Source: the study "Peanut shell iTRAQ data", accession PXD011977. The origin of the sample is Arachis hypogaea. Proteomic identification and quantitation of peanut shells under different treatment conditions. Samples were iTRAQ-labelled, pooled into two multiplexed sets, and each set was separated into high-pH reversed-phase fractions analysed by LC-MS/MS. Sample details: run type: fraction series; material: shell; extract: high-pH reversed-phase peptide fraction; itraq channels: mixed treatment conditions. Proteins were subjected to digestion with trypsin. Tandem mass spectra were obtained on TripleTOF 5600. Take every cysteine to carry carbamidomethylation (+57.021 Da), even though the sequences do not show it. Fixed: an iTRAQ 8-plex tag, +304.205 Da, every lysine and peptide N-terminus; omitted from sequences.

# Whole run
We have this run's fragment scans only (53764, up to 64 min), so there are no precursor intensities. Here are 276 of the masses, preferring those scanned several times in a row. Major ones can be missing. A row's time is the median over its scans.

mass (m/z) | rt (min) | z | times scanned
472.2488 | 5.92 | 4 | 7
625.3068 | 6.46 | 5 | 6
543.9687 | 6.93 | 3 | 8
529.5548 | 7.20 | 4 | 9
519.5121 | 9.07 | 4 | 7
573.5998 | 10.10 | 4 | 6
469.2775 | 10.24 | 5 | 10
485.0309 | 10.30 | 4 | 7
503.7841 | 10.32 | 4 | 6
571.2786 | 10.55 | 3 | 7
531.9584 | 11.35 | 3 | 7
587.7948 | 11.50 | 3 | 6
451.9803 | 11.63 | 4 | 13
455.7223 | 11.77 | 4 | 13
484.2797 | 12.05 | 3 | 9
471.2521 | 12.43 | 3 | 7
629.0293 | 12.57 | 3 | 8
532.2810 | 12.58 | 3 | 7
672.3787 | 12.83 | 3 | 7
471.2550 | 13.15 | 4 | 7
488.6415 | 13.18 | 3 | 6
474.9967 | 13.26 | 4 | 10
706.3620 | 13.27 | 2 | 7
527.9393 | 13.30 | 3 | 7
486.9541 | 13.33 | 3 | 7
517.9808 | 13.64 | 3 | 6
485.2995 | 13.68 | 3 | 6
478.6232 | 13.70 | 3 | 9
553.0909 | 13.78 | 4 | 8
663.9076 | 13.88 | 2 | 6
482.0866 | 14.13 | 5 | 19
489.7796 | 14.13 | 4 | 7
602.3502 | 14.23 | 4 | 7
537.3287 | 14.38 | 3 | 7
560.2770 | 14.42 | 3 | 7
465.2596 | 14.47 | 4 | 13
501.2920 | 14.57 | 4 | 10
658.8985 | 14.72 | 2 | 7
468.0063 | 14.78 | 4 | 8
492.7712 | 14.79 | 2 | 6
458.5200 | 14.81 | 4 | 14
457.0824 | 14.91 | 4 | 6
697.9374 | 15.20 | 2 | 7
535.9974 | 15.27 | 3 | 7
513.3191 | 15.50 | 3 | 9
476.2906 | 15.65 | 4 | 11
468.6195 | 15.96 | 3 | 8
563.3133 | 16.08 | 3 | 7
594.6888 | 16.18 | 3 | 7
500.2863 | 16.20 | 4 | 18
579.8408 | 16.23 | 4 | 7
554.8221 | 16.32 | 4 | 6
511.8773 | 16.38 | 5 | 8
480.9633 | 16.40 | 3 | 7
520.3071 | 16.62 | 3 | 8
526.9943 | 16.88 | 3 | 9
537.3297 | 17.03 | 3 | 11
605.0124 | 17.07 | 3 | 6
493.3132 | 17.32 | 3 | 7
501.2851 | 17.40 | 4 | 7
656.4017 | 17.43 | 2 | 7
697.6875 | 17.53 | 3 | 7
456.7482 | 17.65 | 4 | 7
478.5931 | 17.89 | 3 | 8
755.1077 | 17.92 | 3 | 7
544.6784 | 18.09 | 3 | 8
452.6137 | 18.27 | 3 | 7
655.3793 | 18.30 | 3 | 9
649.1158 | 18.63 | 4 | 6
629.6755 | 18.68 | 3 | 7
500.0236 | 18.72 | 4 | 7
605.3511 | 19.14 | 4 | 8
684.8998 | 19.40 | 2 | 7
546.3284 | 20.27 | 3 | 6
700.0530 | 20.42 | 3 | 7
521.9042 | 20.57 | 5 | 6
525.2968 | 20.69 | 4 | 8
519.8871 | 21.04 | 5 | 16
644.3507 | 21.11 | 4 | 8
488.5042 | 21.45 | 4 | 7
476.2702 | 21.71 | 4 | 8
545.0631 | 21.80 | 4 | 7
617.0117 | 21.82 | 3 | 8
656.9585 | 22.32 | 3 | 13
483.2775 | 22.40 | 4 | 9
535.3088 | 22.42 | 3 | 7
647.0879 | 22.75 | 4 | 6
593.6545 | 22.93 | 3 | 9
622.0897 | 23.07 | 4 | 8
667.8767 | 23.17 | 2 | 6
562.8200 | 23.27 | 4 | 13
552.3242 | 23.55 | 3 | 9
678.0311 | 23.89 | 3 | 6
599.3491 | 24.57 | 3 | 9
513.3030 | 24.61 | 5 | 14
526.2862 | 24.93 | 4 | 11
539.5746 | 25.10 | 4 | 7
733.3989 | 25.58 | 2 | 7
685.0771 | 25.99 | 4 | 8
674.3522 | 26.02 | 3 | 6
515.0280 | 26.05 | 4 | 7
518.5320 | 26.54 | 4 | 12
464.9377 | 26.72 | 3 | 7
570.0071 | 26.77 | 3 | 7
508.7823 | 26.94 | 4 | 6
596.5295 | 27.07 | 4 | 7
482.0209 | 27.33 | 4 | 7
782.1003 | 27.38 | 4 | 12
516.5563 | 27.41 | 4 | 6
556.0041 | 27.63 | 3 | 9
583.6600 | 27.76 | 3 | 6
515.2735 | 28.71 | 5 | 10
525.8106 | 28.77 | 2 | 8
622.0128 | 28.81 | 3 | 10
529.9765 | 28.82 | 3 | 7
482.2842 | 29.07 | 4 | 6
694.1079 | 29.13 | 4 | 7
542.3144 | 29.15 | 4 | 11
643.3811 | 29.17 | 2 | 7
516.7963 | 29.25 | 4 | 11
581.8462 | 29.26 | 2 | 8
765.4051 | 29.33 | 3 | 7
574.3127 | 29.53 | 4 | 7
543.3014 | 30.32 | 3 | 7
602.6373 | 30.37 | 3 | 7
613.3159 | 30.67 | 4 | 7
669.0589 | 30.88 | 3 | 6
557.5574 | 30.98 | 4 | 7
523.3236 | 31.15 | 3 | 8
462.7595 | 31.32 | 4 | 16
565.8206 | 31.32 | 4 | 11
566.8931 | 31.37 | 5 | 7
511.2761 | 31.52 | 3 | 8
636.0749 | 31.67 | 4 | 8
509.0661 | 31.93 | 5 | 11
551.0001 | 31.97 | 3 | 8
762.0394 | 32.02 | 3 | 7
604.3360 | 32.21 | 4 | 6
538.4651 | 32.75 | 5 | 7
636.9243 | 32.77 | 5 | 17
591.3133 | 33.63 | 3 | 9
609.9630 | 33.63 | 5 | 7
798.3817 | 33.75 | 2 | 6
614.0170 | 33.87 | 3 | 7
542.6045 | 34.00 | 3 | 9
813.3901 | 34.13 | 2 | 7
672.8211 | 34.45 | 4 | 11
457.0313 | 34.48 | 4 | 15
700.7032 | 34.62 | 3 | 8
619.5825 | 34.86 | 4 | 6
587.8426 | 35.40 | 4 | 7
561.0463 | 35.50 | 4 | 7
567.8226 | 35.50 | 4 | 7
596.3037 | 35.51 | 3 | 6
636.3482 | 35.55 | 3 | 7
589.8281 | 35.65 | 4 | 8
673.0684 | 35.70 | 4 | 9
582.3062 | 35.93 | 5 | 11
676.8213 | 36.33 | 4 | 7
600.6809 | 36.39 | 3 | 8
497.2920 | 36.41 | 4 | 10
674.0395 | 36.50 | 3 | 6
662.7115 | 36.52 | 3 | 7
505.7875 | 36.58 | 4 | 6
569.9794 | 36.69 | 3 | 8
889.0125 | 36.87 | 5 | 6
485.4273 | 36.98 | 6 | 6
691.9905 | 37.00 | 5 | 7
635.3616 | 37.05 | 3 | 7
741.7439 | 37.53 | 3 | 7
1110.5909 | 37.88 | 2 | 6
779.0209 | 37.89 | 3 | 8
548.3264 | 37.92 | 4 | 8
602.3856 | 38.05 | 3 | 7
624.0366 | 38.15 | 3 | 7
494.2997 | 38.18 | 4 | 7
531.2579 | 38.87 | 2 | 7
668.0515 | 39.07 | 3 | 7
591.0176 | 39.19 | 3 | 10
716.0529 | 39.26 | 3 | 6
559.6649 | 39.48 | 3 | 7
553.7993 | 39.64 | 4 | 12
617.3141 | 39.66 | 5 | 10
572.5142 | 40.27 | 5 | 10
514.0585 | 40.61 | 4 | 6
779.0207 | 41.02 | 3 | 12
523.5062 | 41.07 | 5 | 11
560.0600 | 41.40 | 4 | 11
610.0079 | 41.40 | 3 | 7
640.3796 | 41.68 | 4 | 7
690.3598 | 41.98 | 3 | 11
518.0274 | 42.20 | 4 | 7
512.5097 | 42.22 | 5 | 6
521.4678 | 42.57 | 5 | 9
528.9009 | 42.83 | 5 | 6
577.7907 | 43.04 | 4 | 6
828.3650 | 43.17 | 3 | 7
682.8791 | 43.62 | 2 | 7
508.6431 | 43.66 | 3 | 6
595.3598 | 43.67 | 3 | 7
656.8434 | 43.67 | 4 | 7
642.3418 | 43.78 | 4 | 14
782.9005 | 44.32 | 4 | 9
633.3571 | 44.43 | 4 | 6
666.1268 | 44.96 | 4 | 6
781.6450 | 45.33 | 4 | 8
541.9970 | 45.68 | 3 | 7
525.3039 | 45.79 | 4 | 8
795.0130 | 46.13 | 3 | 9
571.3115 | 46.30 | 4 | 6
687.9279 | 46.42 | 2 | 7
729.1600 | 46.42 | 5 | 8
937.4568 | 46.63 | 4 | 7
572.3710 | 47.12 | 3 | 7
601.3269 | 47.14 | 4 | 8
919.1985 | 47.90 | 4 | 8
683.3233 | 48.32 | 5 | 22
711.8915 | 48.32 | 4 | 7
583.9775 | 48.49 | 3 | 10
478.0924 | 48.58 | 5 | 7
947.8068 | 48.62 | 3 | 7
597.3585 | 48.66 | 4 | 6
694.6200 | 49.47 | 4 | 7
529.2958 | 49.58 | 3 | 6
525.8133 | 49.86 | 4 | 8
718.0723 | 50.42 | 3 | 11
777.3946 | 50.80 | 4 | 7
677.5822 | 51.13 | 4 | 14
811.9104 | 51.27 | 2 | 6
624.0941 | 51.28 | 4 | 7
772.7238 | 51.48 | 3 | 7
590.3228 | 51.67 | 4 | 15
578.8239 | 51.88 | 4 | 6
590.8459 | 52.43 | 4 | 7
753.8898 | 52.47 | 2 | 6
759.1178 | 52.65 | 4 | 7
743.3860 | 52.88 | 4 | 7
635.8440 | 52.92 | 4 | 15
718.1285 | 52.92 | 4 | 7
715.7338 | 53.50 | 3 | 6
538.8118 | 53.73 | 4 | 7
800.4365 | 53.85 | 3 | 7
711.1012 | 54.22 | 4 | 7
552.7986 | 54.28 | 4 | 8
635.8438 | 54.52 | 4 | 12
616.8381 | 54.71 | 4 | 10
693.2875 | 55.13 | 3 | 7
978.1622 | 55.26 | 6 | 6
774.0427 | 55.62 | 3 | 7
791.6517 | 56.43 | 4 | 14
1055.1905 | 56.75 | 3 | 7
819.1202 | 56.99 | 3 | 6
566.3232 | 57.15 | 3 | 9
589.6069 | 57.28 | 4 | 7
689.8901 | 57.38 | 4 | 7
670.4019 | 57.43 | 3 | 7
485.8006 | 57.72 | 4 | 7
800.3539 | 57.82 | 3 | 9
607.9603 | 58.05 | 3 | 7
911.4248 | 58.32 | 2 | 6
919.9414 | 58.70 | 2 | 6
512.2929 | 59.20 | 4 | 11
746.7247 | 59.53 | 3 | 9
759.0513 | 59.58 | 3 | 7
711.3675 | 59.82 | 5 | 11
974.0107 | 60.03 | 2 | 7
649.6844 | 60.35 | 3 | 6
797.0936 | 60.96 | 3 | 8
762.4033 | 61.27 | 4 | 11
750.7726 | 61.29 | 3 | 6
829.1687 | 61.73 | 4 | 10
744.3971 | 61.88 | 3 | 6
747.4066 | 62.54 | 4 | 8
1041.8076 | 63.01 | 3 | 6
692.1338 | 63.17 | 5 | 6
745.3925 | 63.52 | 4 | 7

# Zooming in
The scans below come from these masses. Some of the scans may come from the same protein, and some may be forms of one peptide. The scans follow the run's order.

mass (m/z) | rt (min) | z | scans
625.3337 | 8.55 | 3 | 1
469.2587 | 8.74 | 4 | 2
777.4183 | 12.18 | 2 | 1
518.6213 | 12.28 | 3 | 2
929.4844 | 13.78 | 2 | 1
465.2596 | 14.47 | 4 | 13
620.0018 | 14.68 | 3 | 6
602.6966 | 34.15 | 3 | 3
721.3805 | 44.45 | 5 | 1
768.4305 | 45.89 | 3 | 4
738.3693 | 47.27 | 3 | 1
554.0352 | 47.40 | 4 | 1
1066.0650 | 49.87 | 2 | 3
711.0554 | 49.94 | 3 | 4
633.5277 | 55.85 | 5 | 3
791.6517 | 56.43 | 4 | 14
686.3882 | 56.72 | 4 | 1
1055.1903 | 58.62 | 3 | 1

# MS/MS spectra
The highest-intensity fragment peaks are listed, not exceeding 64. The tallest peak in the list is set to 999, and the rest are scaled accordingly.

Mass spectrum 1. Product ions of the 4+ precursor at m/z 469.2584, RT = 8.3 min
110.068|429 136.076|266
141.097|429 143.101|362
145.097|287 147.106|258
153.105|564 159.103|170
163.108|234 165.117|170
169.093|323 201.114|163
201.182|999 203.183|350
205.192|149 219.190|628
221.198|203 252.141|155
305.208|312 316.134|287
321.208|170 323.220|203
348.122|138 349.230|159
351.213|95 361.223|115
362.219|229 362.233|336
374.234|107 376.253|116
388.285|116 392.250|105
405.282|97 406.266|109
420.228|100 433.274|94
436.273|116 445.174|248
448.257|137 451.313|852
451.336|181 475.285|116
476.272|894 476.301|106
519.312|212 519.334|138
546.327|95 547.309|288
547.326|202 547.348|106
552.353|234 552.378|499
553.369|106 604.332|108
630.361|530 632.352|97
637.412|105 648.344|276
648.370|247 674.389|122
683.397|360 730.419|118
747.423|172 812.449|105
Assignments: intact tag at 305.208, b1 at 362.233, int. PAM(+15.99)E at 445.174, y1 at 451.313, b2 at 476.272, a3 at 519.312, b3 at 547.309, y2 at 552.353, b4 at 648.344, y3 at 683.397, b5 at 747.423, y4 at 812.449
Best candidate: GNATVPAM(+15.99)EMTK
ID confidence: 95%
Alternative assignments: none
Protein: 5-methyltetrahydropteroyltriglutamate--homocysteine S-methyltransferase (Ahy_A06g029153, A0A445CSG3)

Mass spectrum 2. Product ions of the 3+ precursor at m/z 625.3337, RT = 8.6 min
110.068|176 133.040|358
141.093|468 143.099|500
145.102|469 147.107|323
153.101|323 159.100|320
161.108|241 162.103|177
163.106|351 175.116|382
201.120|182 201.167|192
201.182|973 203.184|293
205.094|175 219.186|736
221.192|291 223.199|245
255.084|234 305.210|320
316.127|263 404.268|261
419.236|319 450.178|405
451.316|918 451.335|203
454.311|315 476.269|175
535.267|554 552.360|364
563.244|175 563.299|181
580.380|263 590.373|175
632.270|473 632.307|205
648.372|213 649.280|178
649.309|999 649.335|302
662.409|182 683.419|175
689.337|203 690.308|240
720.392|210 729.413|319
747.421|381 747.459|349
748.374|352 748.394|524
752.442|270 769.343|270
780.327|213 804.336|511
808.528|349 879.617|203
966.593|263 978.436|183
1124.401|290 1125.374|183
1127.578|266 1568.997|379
The same neutral mass as scan 1, in a different charge state and at about the same time. Recurring here: that scan's b2, b5, y1 and y2.
Assignments: intact tag at 305.210, y1 at 451.316, b2 at 476.269, y2 at 552.360, b4 at 648.372, y3 at 683.419, b5-H2O at 729.413, b5 at 747.421, y11-NH3++ at 748.374, y7 at 1127.578
Best candidate: GNATVPAM(+15.99)EMTK
ID confidence: 65%
Alternative assignments: GNATVPAMEM(+15.99)TK - 35%
Protein: 5-methyltetrahydropteroyltriglutamate--homocysteine S-methyltransferase (Ahy_A06g029153, A0A445CSG3)

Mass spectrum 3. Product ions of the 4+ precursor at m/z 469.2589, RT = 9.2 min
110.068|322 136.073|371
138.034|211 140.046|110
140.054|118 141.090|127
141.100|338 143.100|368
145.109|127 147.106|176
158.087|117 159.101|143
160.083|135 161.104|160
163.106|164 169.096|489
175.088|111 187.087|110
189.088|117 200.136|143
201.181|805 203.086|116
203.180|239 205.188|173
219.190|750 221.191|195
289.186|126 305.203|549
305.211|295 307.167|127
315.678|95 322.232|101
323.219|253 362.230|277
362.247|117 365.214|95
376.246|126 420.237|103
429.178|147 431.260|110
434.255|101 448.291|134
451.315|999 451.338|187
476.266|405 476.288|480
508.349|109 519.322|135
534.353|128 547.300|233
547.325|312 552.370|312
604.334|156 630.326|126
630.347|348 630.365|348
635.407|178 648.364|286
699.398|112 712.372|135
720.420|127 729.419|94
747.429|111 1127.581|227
The same precursor as scan 1. A modification may sit on another residue here, which would move the fragments between the two sites. Recurring here: scan 1's b1, b5 and y1.
Assignments: intact tag at 305.211, b1 at 362.230, int. PAME at 429.178, a2 at 448.291, y1 at 451.315, a3 at 519.322, y2-H2O at 534.353, y2 at 552.370, b4-H2O at 630.347, b4 at 648.364, y3 at 699.398, b5-H2O at 729.419, b5 at 747.429, y7 at 1127.581
Best candidate: GNATVPAMEM(+15.99)TK
ID confidence: 95%
Alternative assignments: GNATVPAM(+15.99)EMTK - 5%
Protein: 5-methyltetrahydropteroyltriglutamate--homocysteine S-methyltransferase (Ahy_A06g029153, A0A445CSG3)

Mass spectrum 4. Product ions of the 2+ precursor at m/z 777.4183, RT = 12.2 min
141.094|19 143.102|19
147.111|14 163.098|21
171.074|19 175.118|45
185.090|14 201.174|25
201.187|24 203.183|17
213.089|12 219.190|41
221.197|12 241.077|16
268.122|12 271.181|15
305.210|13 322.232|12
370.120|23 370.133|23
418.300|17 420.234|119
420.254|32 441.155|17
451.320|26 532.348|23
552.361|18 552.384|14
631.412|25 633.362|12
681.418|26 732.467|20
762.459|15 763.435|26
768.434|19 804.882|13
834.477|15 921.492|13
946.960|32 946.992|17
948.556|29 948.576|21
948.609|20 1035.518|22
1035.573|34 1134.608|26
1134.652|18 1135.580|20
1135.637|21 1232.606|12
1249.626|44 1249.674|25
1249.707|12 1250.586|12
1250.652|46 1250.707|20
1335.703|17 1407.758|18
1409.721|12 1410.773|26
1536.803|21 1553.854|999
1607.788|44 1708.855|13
Assignments: y1 at 175.118, y2-NH3 at 271.181, intact tag at 305.210, b1 at 420.234, b3 at 633.362, y7 at 763.435, prec-H2O++ at 768.434, y8 at 834.477, y9 at 921.492, y11 at 1134.608, b10-NH3 at 1249.626
Best candidate: DVNSASTSSLLR
ID confidence: 90%
Alternative assignments: none
Protein: P-type Ca(2+) transporter (Ahy_A06g026061, A0A445CJB1)

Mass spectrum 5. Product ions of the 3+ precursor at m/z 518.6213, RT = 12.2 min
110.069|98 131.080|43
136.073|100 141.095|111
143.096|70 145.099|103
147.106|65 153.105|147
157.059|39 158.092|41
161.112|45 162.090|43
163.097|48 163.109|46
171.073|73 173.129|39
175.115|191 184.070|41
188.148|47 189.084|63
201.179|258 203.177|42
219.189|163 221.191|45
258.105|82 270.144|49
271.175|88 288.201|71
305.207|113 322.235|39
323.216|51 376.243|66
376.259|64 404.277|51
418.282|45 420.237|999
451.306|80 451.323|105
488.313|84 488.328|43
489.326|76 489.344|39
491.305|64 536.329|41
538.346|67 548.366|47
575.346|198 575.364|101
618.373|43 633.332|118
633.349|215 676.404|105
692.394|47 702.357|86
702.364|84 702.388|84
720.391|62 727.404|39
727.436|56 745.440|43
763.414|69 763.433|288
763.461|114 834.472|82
Same neutral mass as scan 4, in a different charge state and at about the same time. Recurring here: that scan's b1, b3, y7 and y8.
Assignments: y1-NH3 at 158.092, y2-NH3 at 271.175, y2 at 288.201, b1 at 420.237, y4 at 488.313, a2 at 491.305, y5 at 575.346, b3 at 633.349, y6 at 676.404, b4-H2O at 702.364, b4 at 720.391, y7 at 763.433, y8 at 834.472
Best candidate: DVNSASTSSLLR
ID confidence: 99%
Alternative assignments: none
Protein: P-type Ca(2+) transporter (Ahy_A06g026061, A0A445CJB1)

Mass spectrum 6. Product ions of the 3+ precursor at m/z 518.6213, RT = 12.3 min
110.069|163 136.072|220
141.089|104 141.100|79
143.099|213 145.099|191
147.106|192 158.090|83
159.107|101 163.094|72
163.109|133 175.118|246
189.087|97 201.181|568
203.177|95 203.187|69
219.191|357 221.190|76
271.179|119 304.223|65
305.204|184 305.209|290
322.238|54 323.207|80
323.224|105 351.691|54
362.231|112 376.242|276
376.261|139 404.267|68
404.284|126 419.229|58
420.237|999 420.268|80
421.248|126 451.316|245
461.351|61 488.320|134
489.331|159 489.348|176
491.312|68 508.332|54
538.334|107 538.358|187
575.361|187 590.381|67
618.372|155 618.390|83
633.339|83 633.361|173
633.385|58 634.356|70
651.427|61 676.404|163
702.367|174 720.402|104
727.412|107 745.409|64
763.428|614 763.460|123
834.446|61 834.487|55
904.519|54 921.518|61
The same precursor as scan 5 and at about the same time. Shared peaks include that scan's b1, b3, y4, y6 and y7.
Assignments: y1-NH3 at 158.090, y1 at 175.118, y2-NH3 at 271.179, b1 at 420.237, y4 at 488.320, a2 at 491.312, y5 at 575.361, b3 at 633.361, y6 at 676.404, b4-H2O at 702.367, y7-H2O at 745.409, y7 at 763.428, y9 at 921.518
Best candidate: DVNSASTSSLLR
ID confidence: 99%
Alternative assignments: none
Protein: P-type Ca(2+) transporter (Ahy_A06g026061, A0A445CJB1)

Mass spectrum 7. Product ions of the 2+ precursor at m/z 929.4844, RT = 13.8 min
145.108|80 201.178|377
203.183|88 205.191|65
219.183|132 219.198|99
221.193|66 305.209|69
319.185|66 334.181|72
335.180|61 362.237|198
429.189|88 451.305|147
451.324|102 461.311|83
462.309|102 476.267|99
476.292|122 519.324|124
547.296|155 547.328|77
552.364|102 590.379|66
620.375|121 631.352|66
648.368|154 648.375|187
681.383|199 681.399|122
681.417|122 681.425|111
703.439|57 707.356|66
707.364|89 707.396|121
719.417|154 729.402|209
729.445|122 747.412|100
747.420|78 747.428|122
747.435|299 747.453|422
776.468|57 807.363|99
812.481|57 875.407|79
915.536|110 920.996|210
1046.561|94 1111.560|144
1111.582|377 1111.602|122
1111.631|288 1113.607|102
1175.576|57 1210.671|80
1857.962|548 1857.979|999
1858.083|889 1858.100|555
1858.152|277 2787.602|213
Against scan 1, this peptide measures about 16.05 Da lighter. The peaks in common include scan 1's b1, b5, y1 and y2.
Assignments: b1 at 362.237, y1 at 451.324, a3 at 519.324, y7-H2O++ at 547.296, b3 at 547.328, y2 at 552.364, a4 at 620.375, b4-NH3 at 631.352, b4 at 648.368, b5 at 747.428, b7 at 915.536, prec-NH3++ at 920.996, b8 at 1046.561, y7 at 1111.582, y8 at 1210.671
Best candidate: GNATVPAMEMTK
ID confidence: 98%
Alternative assignments: none
Protein: 5-methyltetrahydropteroyltriglutamate--homocysteine S-methyltransferase (Ahy_A06g029153, A0A445CSG3)

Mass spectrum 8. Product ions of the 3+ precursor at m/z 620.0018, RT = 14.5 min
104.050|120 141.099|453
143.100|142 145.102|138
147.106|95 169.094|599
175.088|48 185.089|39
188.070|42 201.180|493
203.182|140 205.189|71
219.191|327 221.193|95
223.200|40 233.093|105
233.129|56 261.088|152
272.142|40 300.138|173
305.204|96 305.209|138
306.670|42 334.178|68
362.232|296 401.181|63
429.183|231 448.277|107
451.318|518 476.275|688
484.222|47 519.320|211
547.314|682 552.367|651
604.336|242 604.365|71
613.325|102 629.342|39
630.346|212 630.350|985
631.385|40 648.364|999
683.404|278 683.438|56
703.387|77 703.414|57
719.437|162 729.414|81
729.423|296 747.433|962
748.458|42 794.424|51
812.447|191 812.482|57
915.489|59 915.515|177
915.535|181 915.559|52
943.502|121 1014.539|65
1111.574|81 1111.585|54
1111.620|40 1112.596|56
Same neutral mass as scan 7, in a different charge state. Recurring here: that scan's b1, b3, b4, b5, y1, y2 and y7.
Assignments: immonium M at 104.050, int. MT at 233.093, int. ME at 261.088, int. PAM at 300.138, b1 at 362.232, int. PAME at 429.183, a2 at 448.277, y1 at 451.318, b2 at 476.275, a3 at 519.320, b3 at 547.314, y2 at 552.367, b4-H2O at 630.350, b4 at 648.364, y3 at 683.404, a5 at 719.437, b5-H2O at 729.423, b5 at 747.433, y4-H2O at 794.424, y4 at 812.447, b7 at 915.515, y5 at 943.502, y6 at 1014.539, y7 at 1111.574
Best candidate: GNATVPAMEMTK
ID confidence: 99%
Alternative assignments: none
Protein: 5-methyltetrahydropteroyltriglutamate--homocysteine S-methyltransferase (Ahy_A06g029153, A0A445CSG3)

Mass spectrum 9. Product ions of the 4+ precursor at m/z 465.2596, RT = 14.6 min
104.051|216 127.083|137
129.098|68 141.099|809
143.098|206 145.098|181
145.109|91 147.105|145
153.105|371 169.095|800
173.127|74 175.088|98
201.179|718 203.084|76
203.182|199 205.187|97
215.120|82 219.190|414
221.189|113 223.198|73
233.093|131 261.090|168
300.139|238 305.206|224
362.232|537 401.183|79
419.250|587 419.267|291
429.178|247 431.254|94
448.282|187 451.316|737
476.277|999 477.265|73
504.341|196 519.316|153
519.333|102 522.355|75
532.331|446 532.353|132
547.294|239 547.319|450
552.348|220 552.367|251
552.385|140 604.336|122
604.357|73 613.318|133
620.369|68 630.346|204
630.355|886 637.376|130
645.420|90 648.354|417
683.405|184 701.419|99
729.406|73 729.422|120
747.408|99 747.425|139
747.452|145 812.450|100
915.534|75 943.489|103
Same neutral mass as scan 8, in a different charge state and at about the same time. Shared peaks include scan 8's b4, b5, b7, y1, y2, y3, y4 and y5.
Assignments: immonium M at 104.051, int. PAM at 300.139, b1 at 362.232, int. PAME at 429.178, a2 at 448.282, y1 at 451.316, b2 at 476.277, a3 at 519.316, y7-H2O++ at 547.294, b3 at 547.319, y2 at 552.367, a4 at 620.369, b4-H2O at 630.355, b4 at 648.354, y3 at 683.405, b5-H2O at 729.422, b5 at 747.425, y4 at 812.450, b7 at 915.534, y5 at 943.489
Best candidate: GNATVPAMEMTK
ID confidence: 99%
Alternative assignments: none
Protein: 5-methyltetrahydropteroyltriglutamate--homocysteine S-methyltransferase (Ahy_A06g029153, A0A445CSG3)

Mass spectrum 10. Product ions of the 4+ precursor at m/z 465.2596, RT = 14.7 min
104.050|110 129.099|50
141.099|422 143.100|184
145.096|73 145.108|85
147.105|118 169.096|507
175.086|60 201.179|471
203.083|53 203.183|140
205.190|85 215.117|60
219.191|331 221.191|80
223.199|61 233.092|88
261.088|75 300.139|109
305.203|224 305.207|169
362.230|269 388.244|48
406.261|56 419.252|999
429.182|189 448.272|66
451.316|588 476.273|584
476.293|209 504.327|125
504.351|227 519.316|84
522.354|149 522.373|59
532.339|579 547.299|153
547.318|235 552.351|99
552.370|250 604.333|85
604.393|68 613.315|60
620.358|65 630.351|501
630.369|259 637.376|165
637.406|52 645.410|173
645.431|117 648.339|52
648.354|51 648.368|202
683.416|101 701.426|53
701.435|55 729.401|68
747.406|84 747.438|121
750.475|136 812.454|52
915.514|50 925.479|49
Same precursor as scan 9 and at about the same time. The peaks in common include that scan's b3, b4, b5, b7, y1, y2, y3 and y4.
Assignments: immonium M at 104.050, int. PAM at 300.139, b1 at 362.230, int. PAME at 429.182, y1 at 451.316, b2 at 476.273, a3 at 519.316, y7-H2O++ at 547.299, b3 at 547.318, y2 at 552.370, b4-H2O at 630.351, b4 at 648.368, y3 at 683.416, b5 at 747.438, y4 at 812.454, b7 at 915.514, y5-H2O at 925.479
Best candidate: GNATVPAMEMTK
ID confidence: 99%
Alternative assignments: none
Protein: 5-methyltetrahydropteroyltriglutamate--homocysteine S-methyltransferase (Ahy_A06g029153, A0A445CSG3)

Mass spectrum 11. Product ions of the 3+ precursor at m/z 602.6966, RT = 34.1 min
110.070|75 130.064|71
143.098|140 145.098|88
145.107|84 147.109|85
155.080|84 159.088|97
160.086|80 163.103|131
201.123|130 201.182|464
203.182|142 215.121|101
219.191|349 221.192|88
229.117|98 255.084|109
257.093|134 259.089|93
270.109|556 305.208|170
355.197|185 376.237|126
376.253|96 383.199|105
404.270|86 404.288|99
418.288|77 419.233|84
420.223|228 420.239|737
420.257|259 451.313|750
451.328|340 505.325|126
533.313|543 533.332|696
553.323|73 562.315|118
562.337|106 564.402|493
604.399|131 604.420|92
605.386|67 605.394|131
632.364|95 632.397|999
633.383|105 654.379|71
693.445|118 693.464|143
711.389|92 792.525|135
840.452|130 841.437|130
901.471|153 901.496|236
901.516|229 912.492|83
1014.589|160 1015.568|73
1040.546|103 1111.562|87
Assignments: int. PGD at 270.109, b1 at 420.239, y1 at 451.313, a2 at 505.325, b2 at 533.332, y2 at 564.402, a3 at 604.399, b3 at 632.397, y3 at 693.445, y4 at 792.525, b6 at 901.496, b7 at 1014.589
Best candidate: DLVPGDIVELK
ID confidence: 99%
Alternative assignments: none
Protein: P-type Ca(2+) transporter (Ahy_A06g026061, A0A445CJB1)

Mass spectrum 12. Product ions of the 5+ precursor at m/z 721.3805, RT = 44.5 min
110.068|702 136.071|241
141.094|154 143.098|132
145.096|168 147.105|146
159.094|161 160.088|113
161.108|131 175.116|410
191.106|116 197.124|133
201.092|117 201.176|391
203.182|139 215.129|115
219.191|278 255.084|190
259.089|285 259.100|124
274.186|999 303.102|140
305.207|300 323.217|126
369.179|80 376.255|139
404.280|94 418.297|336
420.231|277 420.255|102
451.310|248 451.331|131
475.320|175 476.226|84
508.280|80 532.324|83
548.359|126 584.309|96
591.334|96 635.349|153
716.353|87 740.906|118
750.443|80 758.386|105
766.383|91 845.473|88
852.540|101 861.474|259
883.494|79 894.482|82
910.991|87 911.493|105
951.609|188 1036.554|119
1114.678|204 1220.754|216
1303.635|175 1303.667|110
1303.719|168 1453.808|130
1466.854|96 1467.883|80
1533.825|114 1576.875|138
Assignments: immonium W at 159.094, y1 at 175.116, y2 at 274.186, int. PWFER at 716.353, b8-H2O++ at 740.906, y13++ at 845.473, b2 at 852.540, y7 at 861.474, y14++ at 910.991, y14++ M+1 at 911.493, b3 at 951.609, b4 at 1114.678
Best candidate: DKVYPEGTHFMIPWFERPVIYDVR
ID confidence: 90%
Alternative assignments: none
Protein: Prohibitin (Ahy_B03g067571, A0A445A755)

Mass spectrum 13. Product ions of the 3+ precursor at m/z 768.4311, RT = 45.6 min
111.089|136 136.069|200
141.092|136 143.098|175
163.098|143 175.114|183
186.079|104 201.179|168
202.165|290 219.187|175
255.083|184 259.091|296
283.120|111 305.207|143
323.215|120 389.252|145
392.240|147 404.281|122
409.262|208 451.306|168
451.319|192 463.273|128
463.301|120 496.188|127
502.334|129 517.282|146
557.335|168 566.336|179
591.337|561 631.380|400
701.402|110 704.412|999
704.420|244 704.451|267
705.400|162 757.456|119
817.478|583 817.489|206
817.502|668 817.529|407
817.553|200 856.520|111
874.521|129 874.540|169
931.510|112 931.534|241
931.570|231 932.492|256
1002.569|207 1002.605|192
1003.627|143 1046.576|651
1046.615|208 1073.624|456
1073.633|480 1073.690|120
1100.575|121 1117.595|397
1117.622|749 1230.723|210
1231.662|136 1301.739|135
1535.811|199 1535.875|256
Assignments: y3 at 389.252, b1 at 392.240, b2 at 463.273, y4 at 502.334, b3 at 591.337, y5-H2O at 631.380, b4 at 704.420, y7 at 817.489, b5 at 817.502, b6-H2O at 856.520, b6 at 874.521, y8 at 931.534, b7 at 1002.605, y9 at 1046.576, b8 at 1073.624, y10-NH3 at 1100.575, y10 at 1117.595, y12 at 1301.739
Best candidate: SAQLIGQAIAN(+0.98)NPAFITLR
ID confidence: 95%
Alternative assignments: SAQLIGQAIANN(+0.98)PAFITLR - 5%
Protein: Prohibitin (Ahy_B03g067571, A0A445A755)

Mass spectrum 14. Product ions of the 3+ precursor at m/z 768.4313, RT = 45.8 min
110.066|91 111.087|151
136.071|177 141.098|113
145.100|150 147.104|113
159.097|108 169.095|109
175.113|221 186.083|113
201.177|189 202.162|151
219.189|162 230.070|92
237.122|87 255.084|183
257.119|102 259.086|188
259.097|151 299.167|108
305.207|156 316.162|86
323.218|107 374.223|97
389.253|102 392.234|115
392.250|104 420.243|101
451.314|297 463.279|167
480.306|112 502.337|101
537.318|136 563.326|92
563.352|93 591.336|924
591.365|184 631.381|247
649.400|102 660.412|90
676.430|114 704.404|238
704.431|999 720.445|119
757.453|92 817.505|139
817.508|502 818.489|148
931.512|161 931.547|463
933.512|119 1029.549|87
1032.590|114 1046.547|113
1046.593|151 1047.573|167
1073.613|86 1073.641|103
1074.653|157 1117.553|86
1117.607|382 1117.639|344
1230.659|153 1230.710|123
The same precursor as scan 13 and at about the same time. Recurring here: scan 13's b4, b5, b8, y3, y4, y7, y8 and y10.
Assignments: y3 at 389.253, b1 at 392.250, b2 at 463.279, y4 at 502.337, a3 at 563.352, b3 at 591.336, y5-H2O at 631.381, y5 at 649.400, a4 at 676.430, b4 at 704.431, y6 at 720.445, y7 at 817.505, b5 at 817.508, y8 at 931.547, y9-NH3 at 1029.549, y9 at 1046.547, b8 at 1073.613, y10 at 1117.607
Best candidate: SAQLIGQAIAN(+0.98)NPAFITLR
ID confidence: 95%
Alternative assignments: none
Protein: Prohibitin (Ahy_B03g067571, A0A445A755)

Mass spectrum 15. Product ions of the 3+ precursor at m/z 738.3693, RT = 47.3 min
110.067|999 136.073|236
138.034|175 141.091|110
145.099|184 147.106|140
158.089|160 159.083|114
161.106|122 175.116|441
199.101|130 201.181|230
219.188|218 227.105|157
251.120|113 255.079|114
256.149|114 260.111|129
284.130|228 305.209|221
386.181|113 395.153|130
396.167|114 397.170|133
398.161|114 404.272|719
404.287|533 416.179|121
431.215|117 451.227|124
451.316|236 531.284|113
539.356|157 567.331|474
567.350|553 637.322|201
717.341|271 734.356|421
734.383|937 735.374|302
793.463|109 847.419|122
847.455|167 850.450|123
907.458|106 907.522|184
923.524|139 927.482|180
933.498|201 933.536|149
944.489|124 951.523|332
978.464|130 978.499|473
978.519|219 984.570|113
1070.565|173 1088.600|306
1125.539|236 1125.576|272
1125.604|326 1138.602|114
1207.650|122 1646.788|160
Assignments: immonium Y at 136.073, y1 at 175.116, b1 at 404.287, int. HFM at 416.179, y3 at 451.227, a2 at 539.356, b2 at 567.350, y4 at 637.322, y5-NH3 at 717.341, y5 at 734.356, y6 at 847.455, b5 at 850.450, a6 at 923.524, b6-H2O at 933.498, b6 at 951.523, y7 at 978.499, b7-H2O at 1070.565, y8 at 1125.539, y13 at 1646.788
Best candidate: VYPEGTHFMIPWFER
ID confidence: 99%
Alternative assignments: none
Protein: Prohibitin (Ahy_B03g067571, A0A445A755)

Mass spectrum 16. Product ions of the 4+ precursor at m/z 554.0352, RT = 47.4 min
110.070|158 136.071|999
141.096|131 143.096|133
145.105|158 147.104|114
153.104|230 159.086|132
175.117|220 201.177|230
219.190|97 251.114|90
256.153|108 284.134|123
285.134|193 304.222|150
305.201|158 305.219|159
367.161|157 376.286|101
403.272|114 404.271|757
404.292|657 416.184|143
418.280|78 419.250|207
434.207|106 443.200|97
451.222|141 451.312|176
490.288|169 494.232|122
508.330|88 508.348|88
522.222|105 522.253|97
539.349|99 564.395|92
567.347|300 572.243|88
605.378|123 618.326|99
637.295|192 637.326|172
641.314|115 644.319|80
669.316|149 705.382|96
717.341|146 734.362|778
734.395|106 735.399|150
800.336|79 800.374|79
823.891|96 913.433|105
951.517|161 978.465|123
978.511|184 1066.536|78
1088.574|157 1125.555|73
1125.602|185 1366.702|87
The same neutral mass as scan 15, in a different charge state and at about the same time. Shared peaks include scan 15's b2, b6, y1, y3, y5 and y8.
Assignments: immonium H at 110.070, y1 at 175.117, a1 at 376.286, y3-NH3 at 434.207, y3 at 451.222, a2 at 539.349, b2 at 567.347, b8++ at 618.326, y5-NH3 at 717.341, y5 at 734.362, y13++ at 823.891, b6 at 951.517, b7 at 1088.574, y8 at 1125.555, b9 at 1366.702
Best candidate: VYPEGTHFMIPWFER
ID confidence: 99%
Alternative assignments: none
Protein: Prohibitin (Ahy_B03g067571, A0A445A755)

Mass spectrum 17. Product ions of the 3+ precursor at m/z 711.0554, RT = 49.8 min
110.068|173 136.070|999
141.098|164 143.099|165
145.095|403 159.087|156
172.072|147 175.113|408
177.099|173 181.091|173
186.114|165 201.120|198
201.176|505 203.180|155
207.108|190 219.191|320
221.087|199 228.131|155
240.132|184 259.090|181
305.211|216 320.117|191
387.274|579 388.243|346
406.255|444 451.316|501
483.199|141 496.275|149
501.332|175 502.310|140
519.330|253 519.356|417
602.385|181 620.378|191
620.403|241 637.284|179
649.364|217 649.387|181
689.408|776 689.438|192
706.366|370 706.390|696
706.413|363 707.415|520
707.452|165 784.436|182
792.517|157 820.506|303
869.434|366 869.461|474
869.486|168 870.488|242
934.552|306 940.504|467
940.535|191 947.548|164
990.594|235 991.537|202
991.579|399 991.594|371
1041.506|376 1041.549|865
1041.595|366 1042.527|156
Assignments: y3 at 387.274, b1 at 406.255, b2-H2O at 501.332, b3-H2O at 602.385, b3 at 620.403, y5 at 649.364, b4-H2O at 689.408, y6 at 706.390, b4 at 707.415, a5 at 792.517, b5 at 820.506, y7 at 869.461, b6 at 934.552, y8 at 940.504, b7 at 991.579, y9 at 1041.549
Best candidate: TLTSLNGVTAYGFDLVR
ID confidence: 99%
Alternative assignments: none
Protein: 5-methyltetrahydropteroyltriglutamate--homocysteine S-methyltransferase (Ahy_A06g029153, A0A445CSG3)

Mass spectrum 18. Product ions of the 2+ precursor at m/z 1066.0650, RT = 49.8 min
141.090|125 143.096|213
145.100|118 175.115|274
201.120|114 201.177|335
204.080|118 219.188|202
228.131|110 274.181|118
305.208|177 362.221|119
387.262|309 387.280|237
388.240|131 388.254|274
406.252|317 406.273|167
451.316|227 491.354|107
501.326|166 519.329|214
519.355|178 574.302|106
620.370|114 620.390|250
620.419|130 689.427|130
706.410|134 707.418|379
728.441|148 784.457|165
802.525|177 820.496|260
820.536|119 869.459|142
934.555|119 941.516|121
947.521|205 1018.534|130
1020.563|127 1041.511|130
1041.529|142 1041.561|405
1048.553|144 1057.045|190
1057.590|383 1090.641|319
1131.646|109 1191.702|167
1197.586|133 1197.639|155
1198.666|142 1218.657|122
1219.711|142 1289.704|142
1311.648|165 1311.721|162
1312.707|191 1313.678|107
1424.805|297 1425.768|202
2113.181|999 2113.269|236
Same neutral mass as scan 17, at another charge and at about the same time. The peaks in common include that scan's b3, b4, b5, b6, y7 and y9.
Assignments: a2 at 491.354, b2-H2O at 501.326, b3 at 620.390, b4-H2O at 689.427, b4 at 707.418, b5 at 820.496, y7 at 869.459, b6 at 934.555, y9 at 1041.529, prec-NH3++ at 1057.590, b8 at 1090.641, b9 at 1191.702, y11 at 1197.639, y12 at 1311.648, b11 at 1425.768
Best candidate: TLTSLNGVTAYGFDLVR
ID confidence: 99%
Alternative assignments: none
Protein: 5-methyltetrahydropteroyltriglutamate--homocysteine S-methyltransferase (Ahy_A06g029153, A0A445CSG3)

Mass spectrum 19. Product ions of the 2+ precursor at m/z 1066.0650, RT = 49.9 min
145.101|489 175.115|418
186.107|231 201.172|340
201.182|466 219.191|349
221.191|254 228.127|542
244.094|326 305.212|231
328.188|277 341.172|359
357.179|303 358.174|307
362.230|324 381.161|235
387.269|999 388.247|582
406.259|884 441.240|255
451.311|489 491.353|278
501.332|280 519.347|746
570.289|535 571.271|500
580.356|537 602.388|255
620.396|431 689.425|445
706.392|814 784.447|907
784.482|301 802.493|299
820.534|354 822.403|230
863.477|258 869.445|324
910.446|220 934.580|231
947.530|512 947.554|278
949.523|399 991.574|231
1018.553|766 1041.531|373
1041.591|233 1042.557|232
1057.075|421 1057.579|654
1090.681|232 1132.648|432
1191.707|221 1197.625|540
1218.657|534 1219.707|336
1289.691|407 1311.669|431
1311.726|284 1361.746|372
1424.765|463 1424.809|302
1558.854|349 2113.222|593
Same precursor as scan 18 and at about the same time. Shared peaks include scan 18's b3, b9, y7, y9, y11 and y12.
Assignments: intact tag at 305.212, int. DLV at 328.188, y3 at 387.269, b1 at 406.259, a2 at 491.353, b2-H2O at 501.332, b2 at 519.347, b3-H2O at 602.388, b3 at 620.396, b4-H2O at 689.425, y6 at 706.392, b5-H2O at 802.493, y16++ at 863.477, y7 at 869.445, b7 at 991.574, y9 at 1041.531, prec-H2O++ at 1057.075, prec-NH3++ at 1057.579, b9 at 1191.707, y11 at 1197.625, y12 at 1311.669, y13 at 1424.765
Best candidate: TLTSLNGVTAYGFDLVR
ID confidence: 99%
Alternative assignments: none
Protein: 5-methyltetrahydropteroyltriglutamate--homocysteine S-methyltransferase (Ahy_A06g029153, A0A445CSG3)

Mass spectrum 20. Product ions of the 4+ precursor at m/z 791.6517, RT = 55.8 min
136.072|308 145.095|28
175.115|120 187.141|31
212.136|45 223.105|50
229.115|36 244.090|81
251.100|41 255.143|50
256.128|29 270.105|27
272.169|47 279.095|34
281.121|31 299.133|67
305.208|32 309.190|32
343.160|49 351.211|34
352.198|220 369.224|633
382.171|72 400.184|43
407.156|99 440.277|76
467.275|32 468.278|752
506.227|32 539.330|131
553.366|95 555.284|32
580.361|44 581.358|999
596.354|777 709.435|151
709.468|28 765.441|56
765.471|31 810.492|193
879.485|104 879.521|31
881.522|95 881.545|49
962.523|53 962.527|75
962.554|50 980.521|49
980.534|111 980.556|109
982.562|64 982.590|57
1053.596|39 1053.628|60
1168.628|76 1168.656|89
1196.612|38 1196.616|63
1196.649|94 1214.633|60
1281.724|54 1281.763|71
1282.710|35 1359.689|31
Assignments: int. DQ at 244.090, int. SY at 251.100, y2-NH3 at 255.143, y2 at 272.169, int. YD at 279.095, int. PSN-H2O at 281.121, int. PSN at 299.133, int. DQV at 343.160, y3-H2O at 351.211, y3-NH3 at 352.198, y3 at 369.224, int. PSNT at 400.184, int. YDQ at 407.156, a1 at 440.277, b1 at 468.278, int. YDQV at 506.227, y5 at 539.330, a2 at 553.366, b2 at 581.358, y6 at 596.354, y7 at 709.435, b4 at 765.441, y8 at 810.492, b5 at 879.485, y9 at 881.522, b6-H2O at 962.527, b6 at 980.534, y10 at 982.562, y11 at 1053.596, y12 at 1168.628, b8-H2O at 1196.616, b8 at 1214.633, y13 at 1281.724, b9-H2O at 1359.689
Best candidate: YIPSNTFSYYDQVLDATATLGAVPPR
ID confidence: 99%
Alternative assignments: none
Protein: 5-methyltetrahydropteroyltriglutamate--homocysteine S-methyltransferase (Ahy_A06g029153, A0A445CSG3)

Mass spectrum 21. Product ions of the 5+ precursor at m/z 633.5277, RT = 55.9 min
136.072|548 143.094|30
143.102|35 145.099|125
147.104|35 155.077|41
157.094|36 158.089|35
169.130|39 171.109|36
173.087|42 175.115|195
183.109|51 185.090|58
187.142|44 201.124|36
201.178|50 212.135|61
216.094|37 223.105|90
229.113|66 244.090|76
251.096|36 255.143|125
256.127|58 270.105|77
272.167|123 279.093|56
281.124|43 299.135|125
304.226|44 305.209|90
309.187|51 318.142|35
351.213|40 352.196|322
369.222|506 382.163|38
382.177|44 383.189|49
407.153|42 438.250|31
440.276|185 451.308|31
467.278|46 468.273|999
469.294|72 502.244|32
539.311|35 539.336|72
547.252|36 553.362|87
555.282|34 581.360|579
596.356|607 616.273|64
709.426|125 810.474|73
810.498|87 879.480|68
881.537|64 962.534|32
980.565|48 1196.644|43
Same neutral mass as scan 20, in a different charge state and at about the same time. Recurring here: that scan's b5, y2, y3, y5, y6, y7, y8 and y9.
Assignments: y1-NH3 at 158.089, y1 at 175.115, int. PS at 185.090, int. DQ at 244.090, y2-NH3 at 255.143, y2 at 272.167, int. PSN-H2O at 281.124, int. PSN at 299.135, intact tag at 305.209, y3-H2O at 351.213, y3-NH3 at 352.196, y3 at 369.222, int. YDQ at 407.153, a1 at 440.276, b1 at 468.273, y5 at 539.336, a2 at 553.362, b2 at 581.360, y6 at 596.356, y7 at 709.426, y8 at 810.474, b5 at 879.480, y9 at 881.537, b6-H2O at 962.534, b8-H2O at 1196.644
Best candidate: YIPSNTFSYYDQVLDATATLGAVPPR
ID confidence: 90%
Alternative assignments: none
Protein: 5-methyltetrahydropteroyltriglutamate--homocysteine S-methyltransferase (Ahy_A06g029153, A0A445CSG3)

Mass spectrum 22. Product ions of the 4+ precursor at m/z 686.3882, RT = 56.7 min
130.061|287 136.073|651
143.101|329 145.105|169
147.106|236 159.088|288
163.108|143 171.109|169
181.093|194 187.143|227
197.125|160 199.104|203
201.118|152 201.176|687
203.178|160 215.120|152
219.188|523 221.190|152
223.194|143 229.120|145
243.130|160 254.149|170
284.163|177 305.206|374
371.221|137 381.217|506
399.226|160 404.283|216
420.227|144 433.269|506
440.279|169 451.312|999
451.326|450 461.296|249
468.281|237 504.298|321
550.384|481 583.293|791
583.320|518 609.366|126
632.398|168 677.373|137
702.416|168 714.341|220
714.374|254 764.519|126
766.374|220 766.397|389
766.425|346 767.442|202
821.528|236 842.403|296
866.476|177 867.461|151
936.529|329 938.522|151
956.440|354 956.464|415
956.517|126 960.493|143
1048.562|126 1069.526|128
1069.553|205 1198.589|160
Assignments: immonium Y at 136.073, int. PTIS at 399.226, a1 at 440.279, y1 at 451.312, b1 at 468.281, y2 at 550.384, b2 at 583.293, b3 at 714.341, y4 at 764.519, y5 at 821.528, b4 at 842.403, b5 at 956.440, b6 at 1069.526, b7 at 1198.589
Best candidate: YDMQNLEVPTISILGTLVK
ID confidence: 99%
Alternative assignments: none
Protein: Carboxypeptidase (Ahy_B02g060232, A0A445AI67)

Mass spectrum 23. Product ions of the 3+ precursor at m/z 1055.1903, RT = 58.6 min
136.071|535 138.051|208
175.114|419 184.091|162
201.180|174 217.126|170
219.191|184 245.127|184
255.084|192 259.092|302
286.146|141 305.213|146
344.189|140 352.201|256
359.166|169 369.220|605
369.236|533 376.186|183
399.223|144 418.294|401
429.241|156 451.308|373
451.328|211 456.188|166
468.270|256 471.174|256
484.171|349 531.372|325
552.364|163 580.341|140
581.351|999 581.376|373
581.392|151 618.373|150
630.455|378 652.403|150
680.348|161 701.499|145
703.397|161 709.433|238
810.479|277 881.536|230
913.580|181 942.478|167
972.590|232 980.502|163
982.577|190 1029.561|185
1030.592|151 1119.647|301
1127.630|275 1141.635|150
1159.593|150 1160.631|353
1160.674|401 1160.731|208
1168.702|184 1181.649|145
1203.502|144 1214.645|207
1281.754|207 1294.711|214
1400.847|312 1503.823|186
The same neutral mass as scan 20, in a different charge state, but 3 min later. Recurring here: scan 20's b1, b2, b8, y3, y7, y8, y9 and y10.
Assignments: intact tag at 305.213, y3-NH3 at 352.201, y3 at 369.220, int. VLDA at 399.223, b1 at 468.270, b2 at 581.351, y7 at 709.433, y8 at 810.479, y9 at 881.536, y10 at 982.577, b8 at 1214.645
Best candidate: YIPSNTFSYYDQVLDATATLGAVPPR
ID confidence: 90%
Alternative assignments: none
Protein: 5-methyltetrahydropteroyltriglutamate--homocysteine S-methyltransferase (Ahy_A06g029153, A0A445CSG3)

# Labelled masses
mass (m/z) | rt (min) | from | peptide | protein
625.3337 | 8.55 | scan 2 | GNATVPAM(+15.99)EMTK (site uncertain) | 5-methyltetrahydropteroyltriglutamate--homocysteine S-methyltransferase (A0A445CSG3)
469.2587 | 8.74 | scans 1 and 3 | GNATVPAM(+15.99)EMTK | 5-methyltetrahydropteroyltriglutamate--homocysteine S-methyltransferase (A0A445CSG3)
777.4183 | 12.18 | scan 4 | DVNSASTSSLLR | P-type Ca(2+) transporter (A0A445CJB1)
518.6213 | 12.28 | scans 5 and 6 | DVNSASTSSLLR | P-type Ca(2+) transporter (A0A445CJB1)
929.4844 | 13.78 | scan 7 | GNATVPAMEMTK | 5-methyltetrahydropteroyltriglutamate--homocysteine S-methyltransferase (A0A445CSG3)
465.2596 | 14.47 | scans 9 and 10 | GNATVPAMEMTK | 5-methyltetrahydropteroyltriglutamate--homocysteine S-methyltransferase (A0A445CSG3)
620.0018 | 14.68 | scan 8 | GNATVPAMEMTK | 5-methyltetrahydropteroyltriglutamate--homocysteine S-methyltransferase (A0A445CSG3)
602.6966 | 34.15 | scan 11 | DLVPGDIVELK | P-type Ca(2+) transporter (A0A445CJB1)
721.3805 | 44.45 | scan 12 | DKVYPEGTHFMIPWFERPVIYDVR | Prohibitin (A0A445A755)
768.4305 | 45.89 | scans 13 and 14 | SAQLIGQAIAN(+0.98)NPAFITLR | Prohibitin (A0A445A755)
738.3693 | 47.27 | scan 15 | VYPEGTHFMIPWFER | Prohibitin (A0A445A755)
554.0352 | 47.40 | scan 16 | VYPEGTHFMIPWFER | Prohibitin (A0A445A755)
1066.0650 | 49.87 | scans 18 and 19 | TLTSLNGVTAYGFDLVR | 5-methyltetrahydropteroyltriglutamate--homocysteine S-methyltransferase (A0A445CSG3)
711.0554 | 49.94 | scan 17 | TLTSLNGVTAYGFDLVR | 5-methyltetrahydropteroyltriglutamate--homocysteine S-methyltransferase (A0A445CSG3)
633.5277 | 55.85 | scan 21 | YIPSNTFSYYDQVLDATATLGAVPPR | 5-methyltetrahydropteroyltriglutamate--homocysteine S-methyltransferase (A0A445CSG3)
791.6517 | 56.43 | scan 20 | YIPSNTFSYYDQVLDATATLGAVPPR | 5-methyltetrahydropteroyltriglutamate--homocysteine S-methyltransferase (A0A445CSG3)
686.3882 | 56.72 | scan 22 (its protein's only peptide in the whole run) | YDMQNLEVPTISILGTLVK | Carboxypeptidase (A0A445AI67) (rests on one peptide)
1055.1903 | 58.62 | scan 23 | YIPSNTFSYYDQVLDATATLGAVPPR | 5-methyltetrahydropteroyltriglutamate--homocysteine S-methyltransferase (A0A445CSG3)

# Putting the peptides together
- Scans 1, 2, 3, 7, 8, 9, 10, 17, 18, 19, 20, 21 and 23: 3 peptides of 5-methyltetrahydropteroyltriglutamate--homocysteine S-methyltransferase (Ahy_A06g029153, A0A445CSG3). These scans cover residues 56-81, 100-111 and 254-270 of its 763 residues.
- Scans 4, 5, 6 and 11: 2 peptides of P-type Ca(2+) transporter (Ahy_A06g026061, A0A445CJB1). These scans cover residues 169-179 and 486-497 of its 1062 residues.
- Scans 12, 13, 14, 15 and 16: 3 peptides of Prohibitin (Ahy_B03g067571, A0A445A755). These scans cover residues 55-78 and 228-246 of its 287 residues.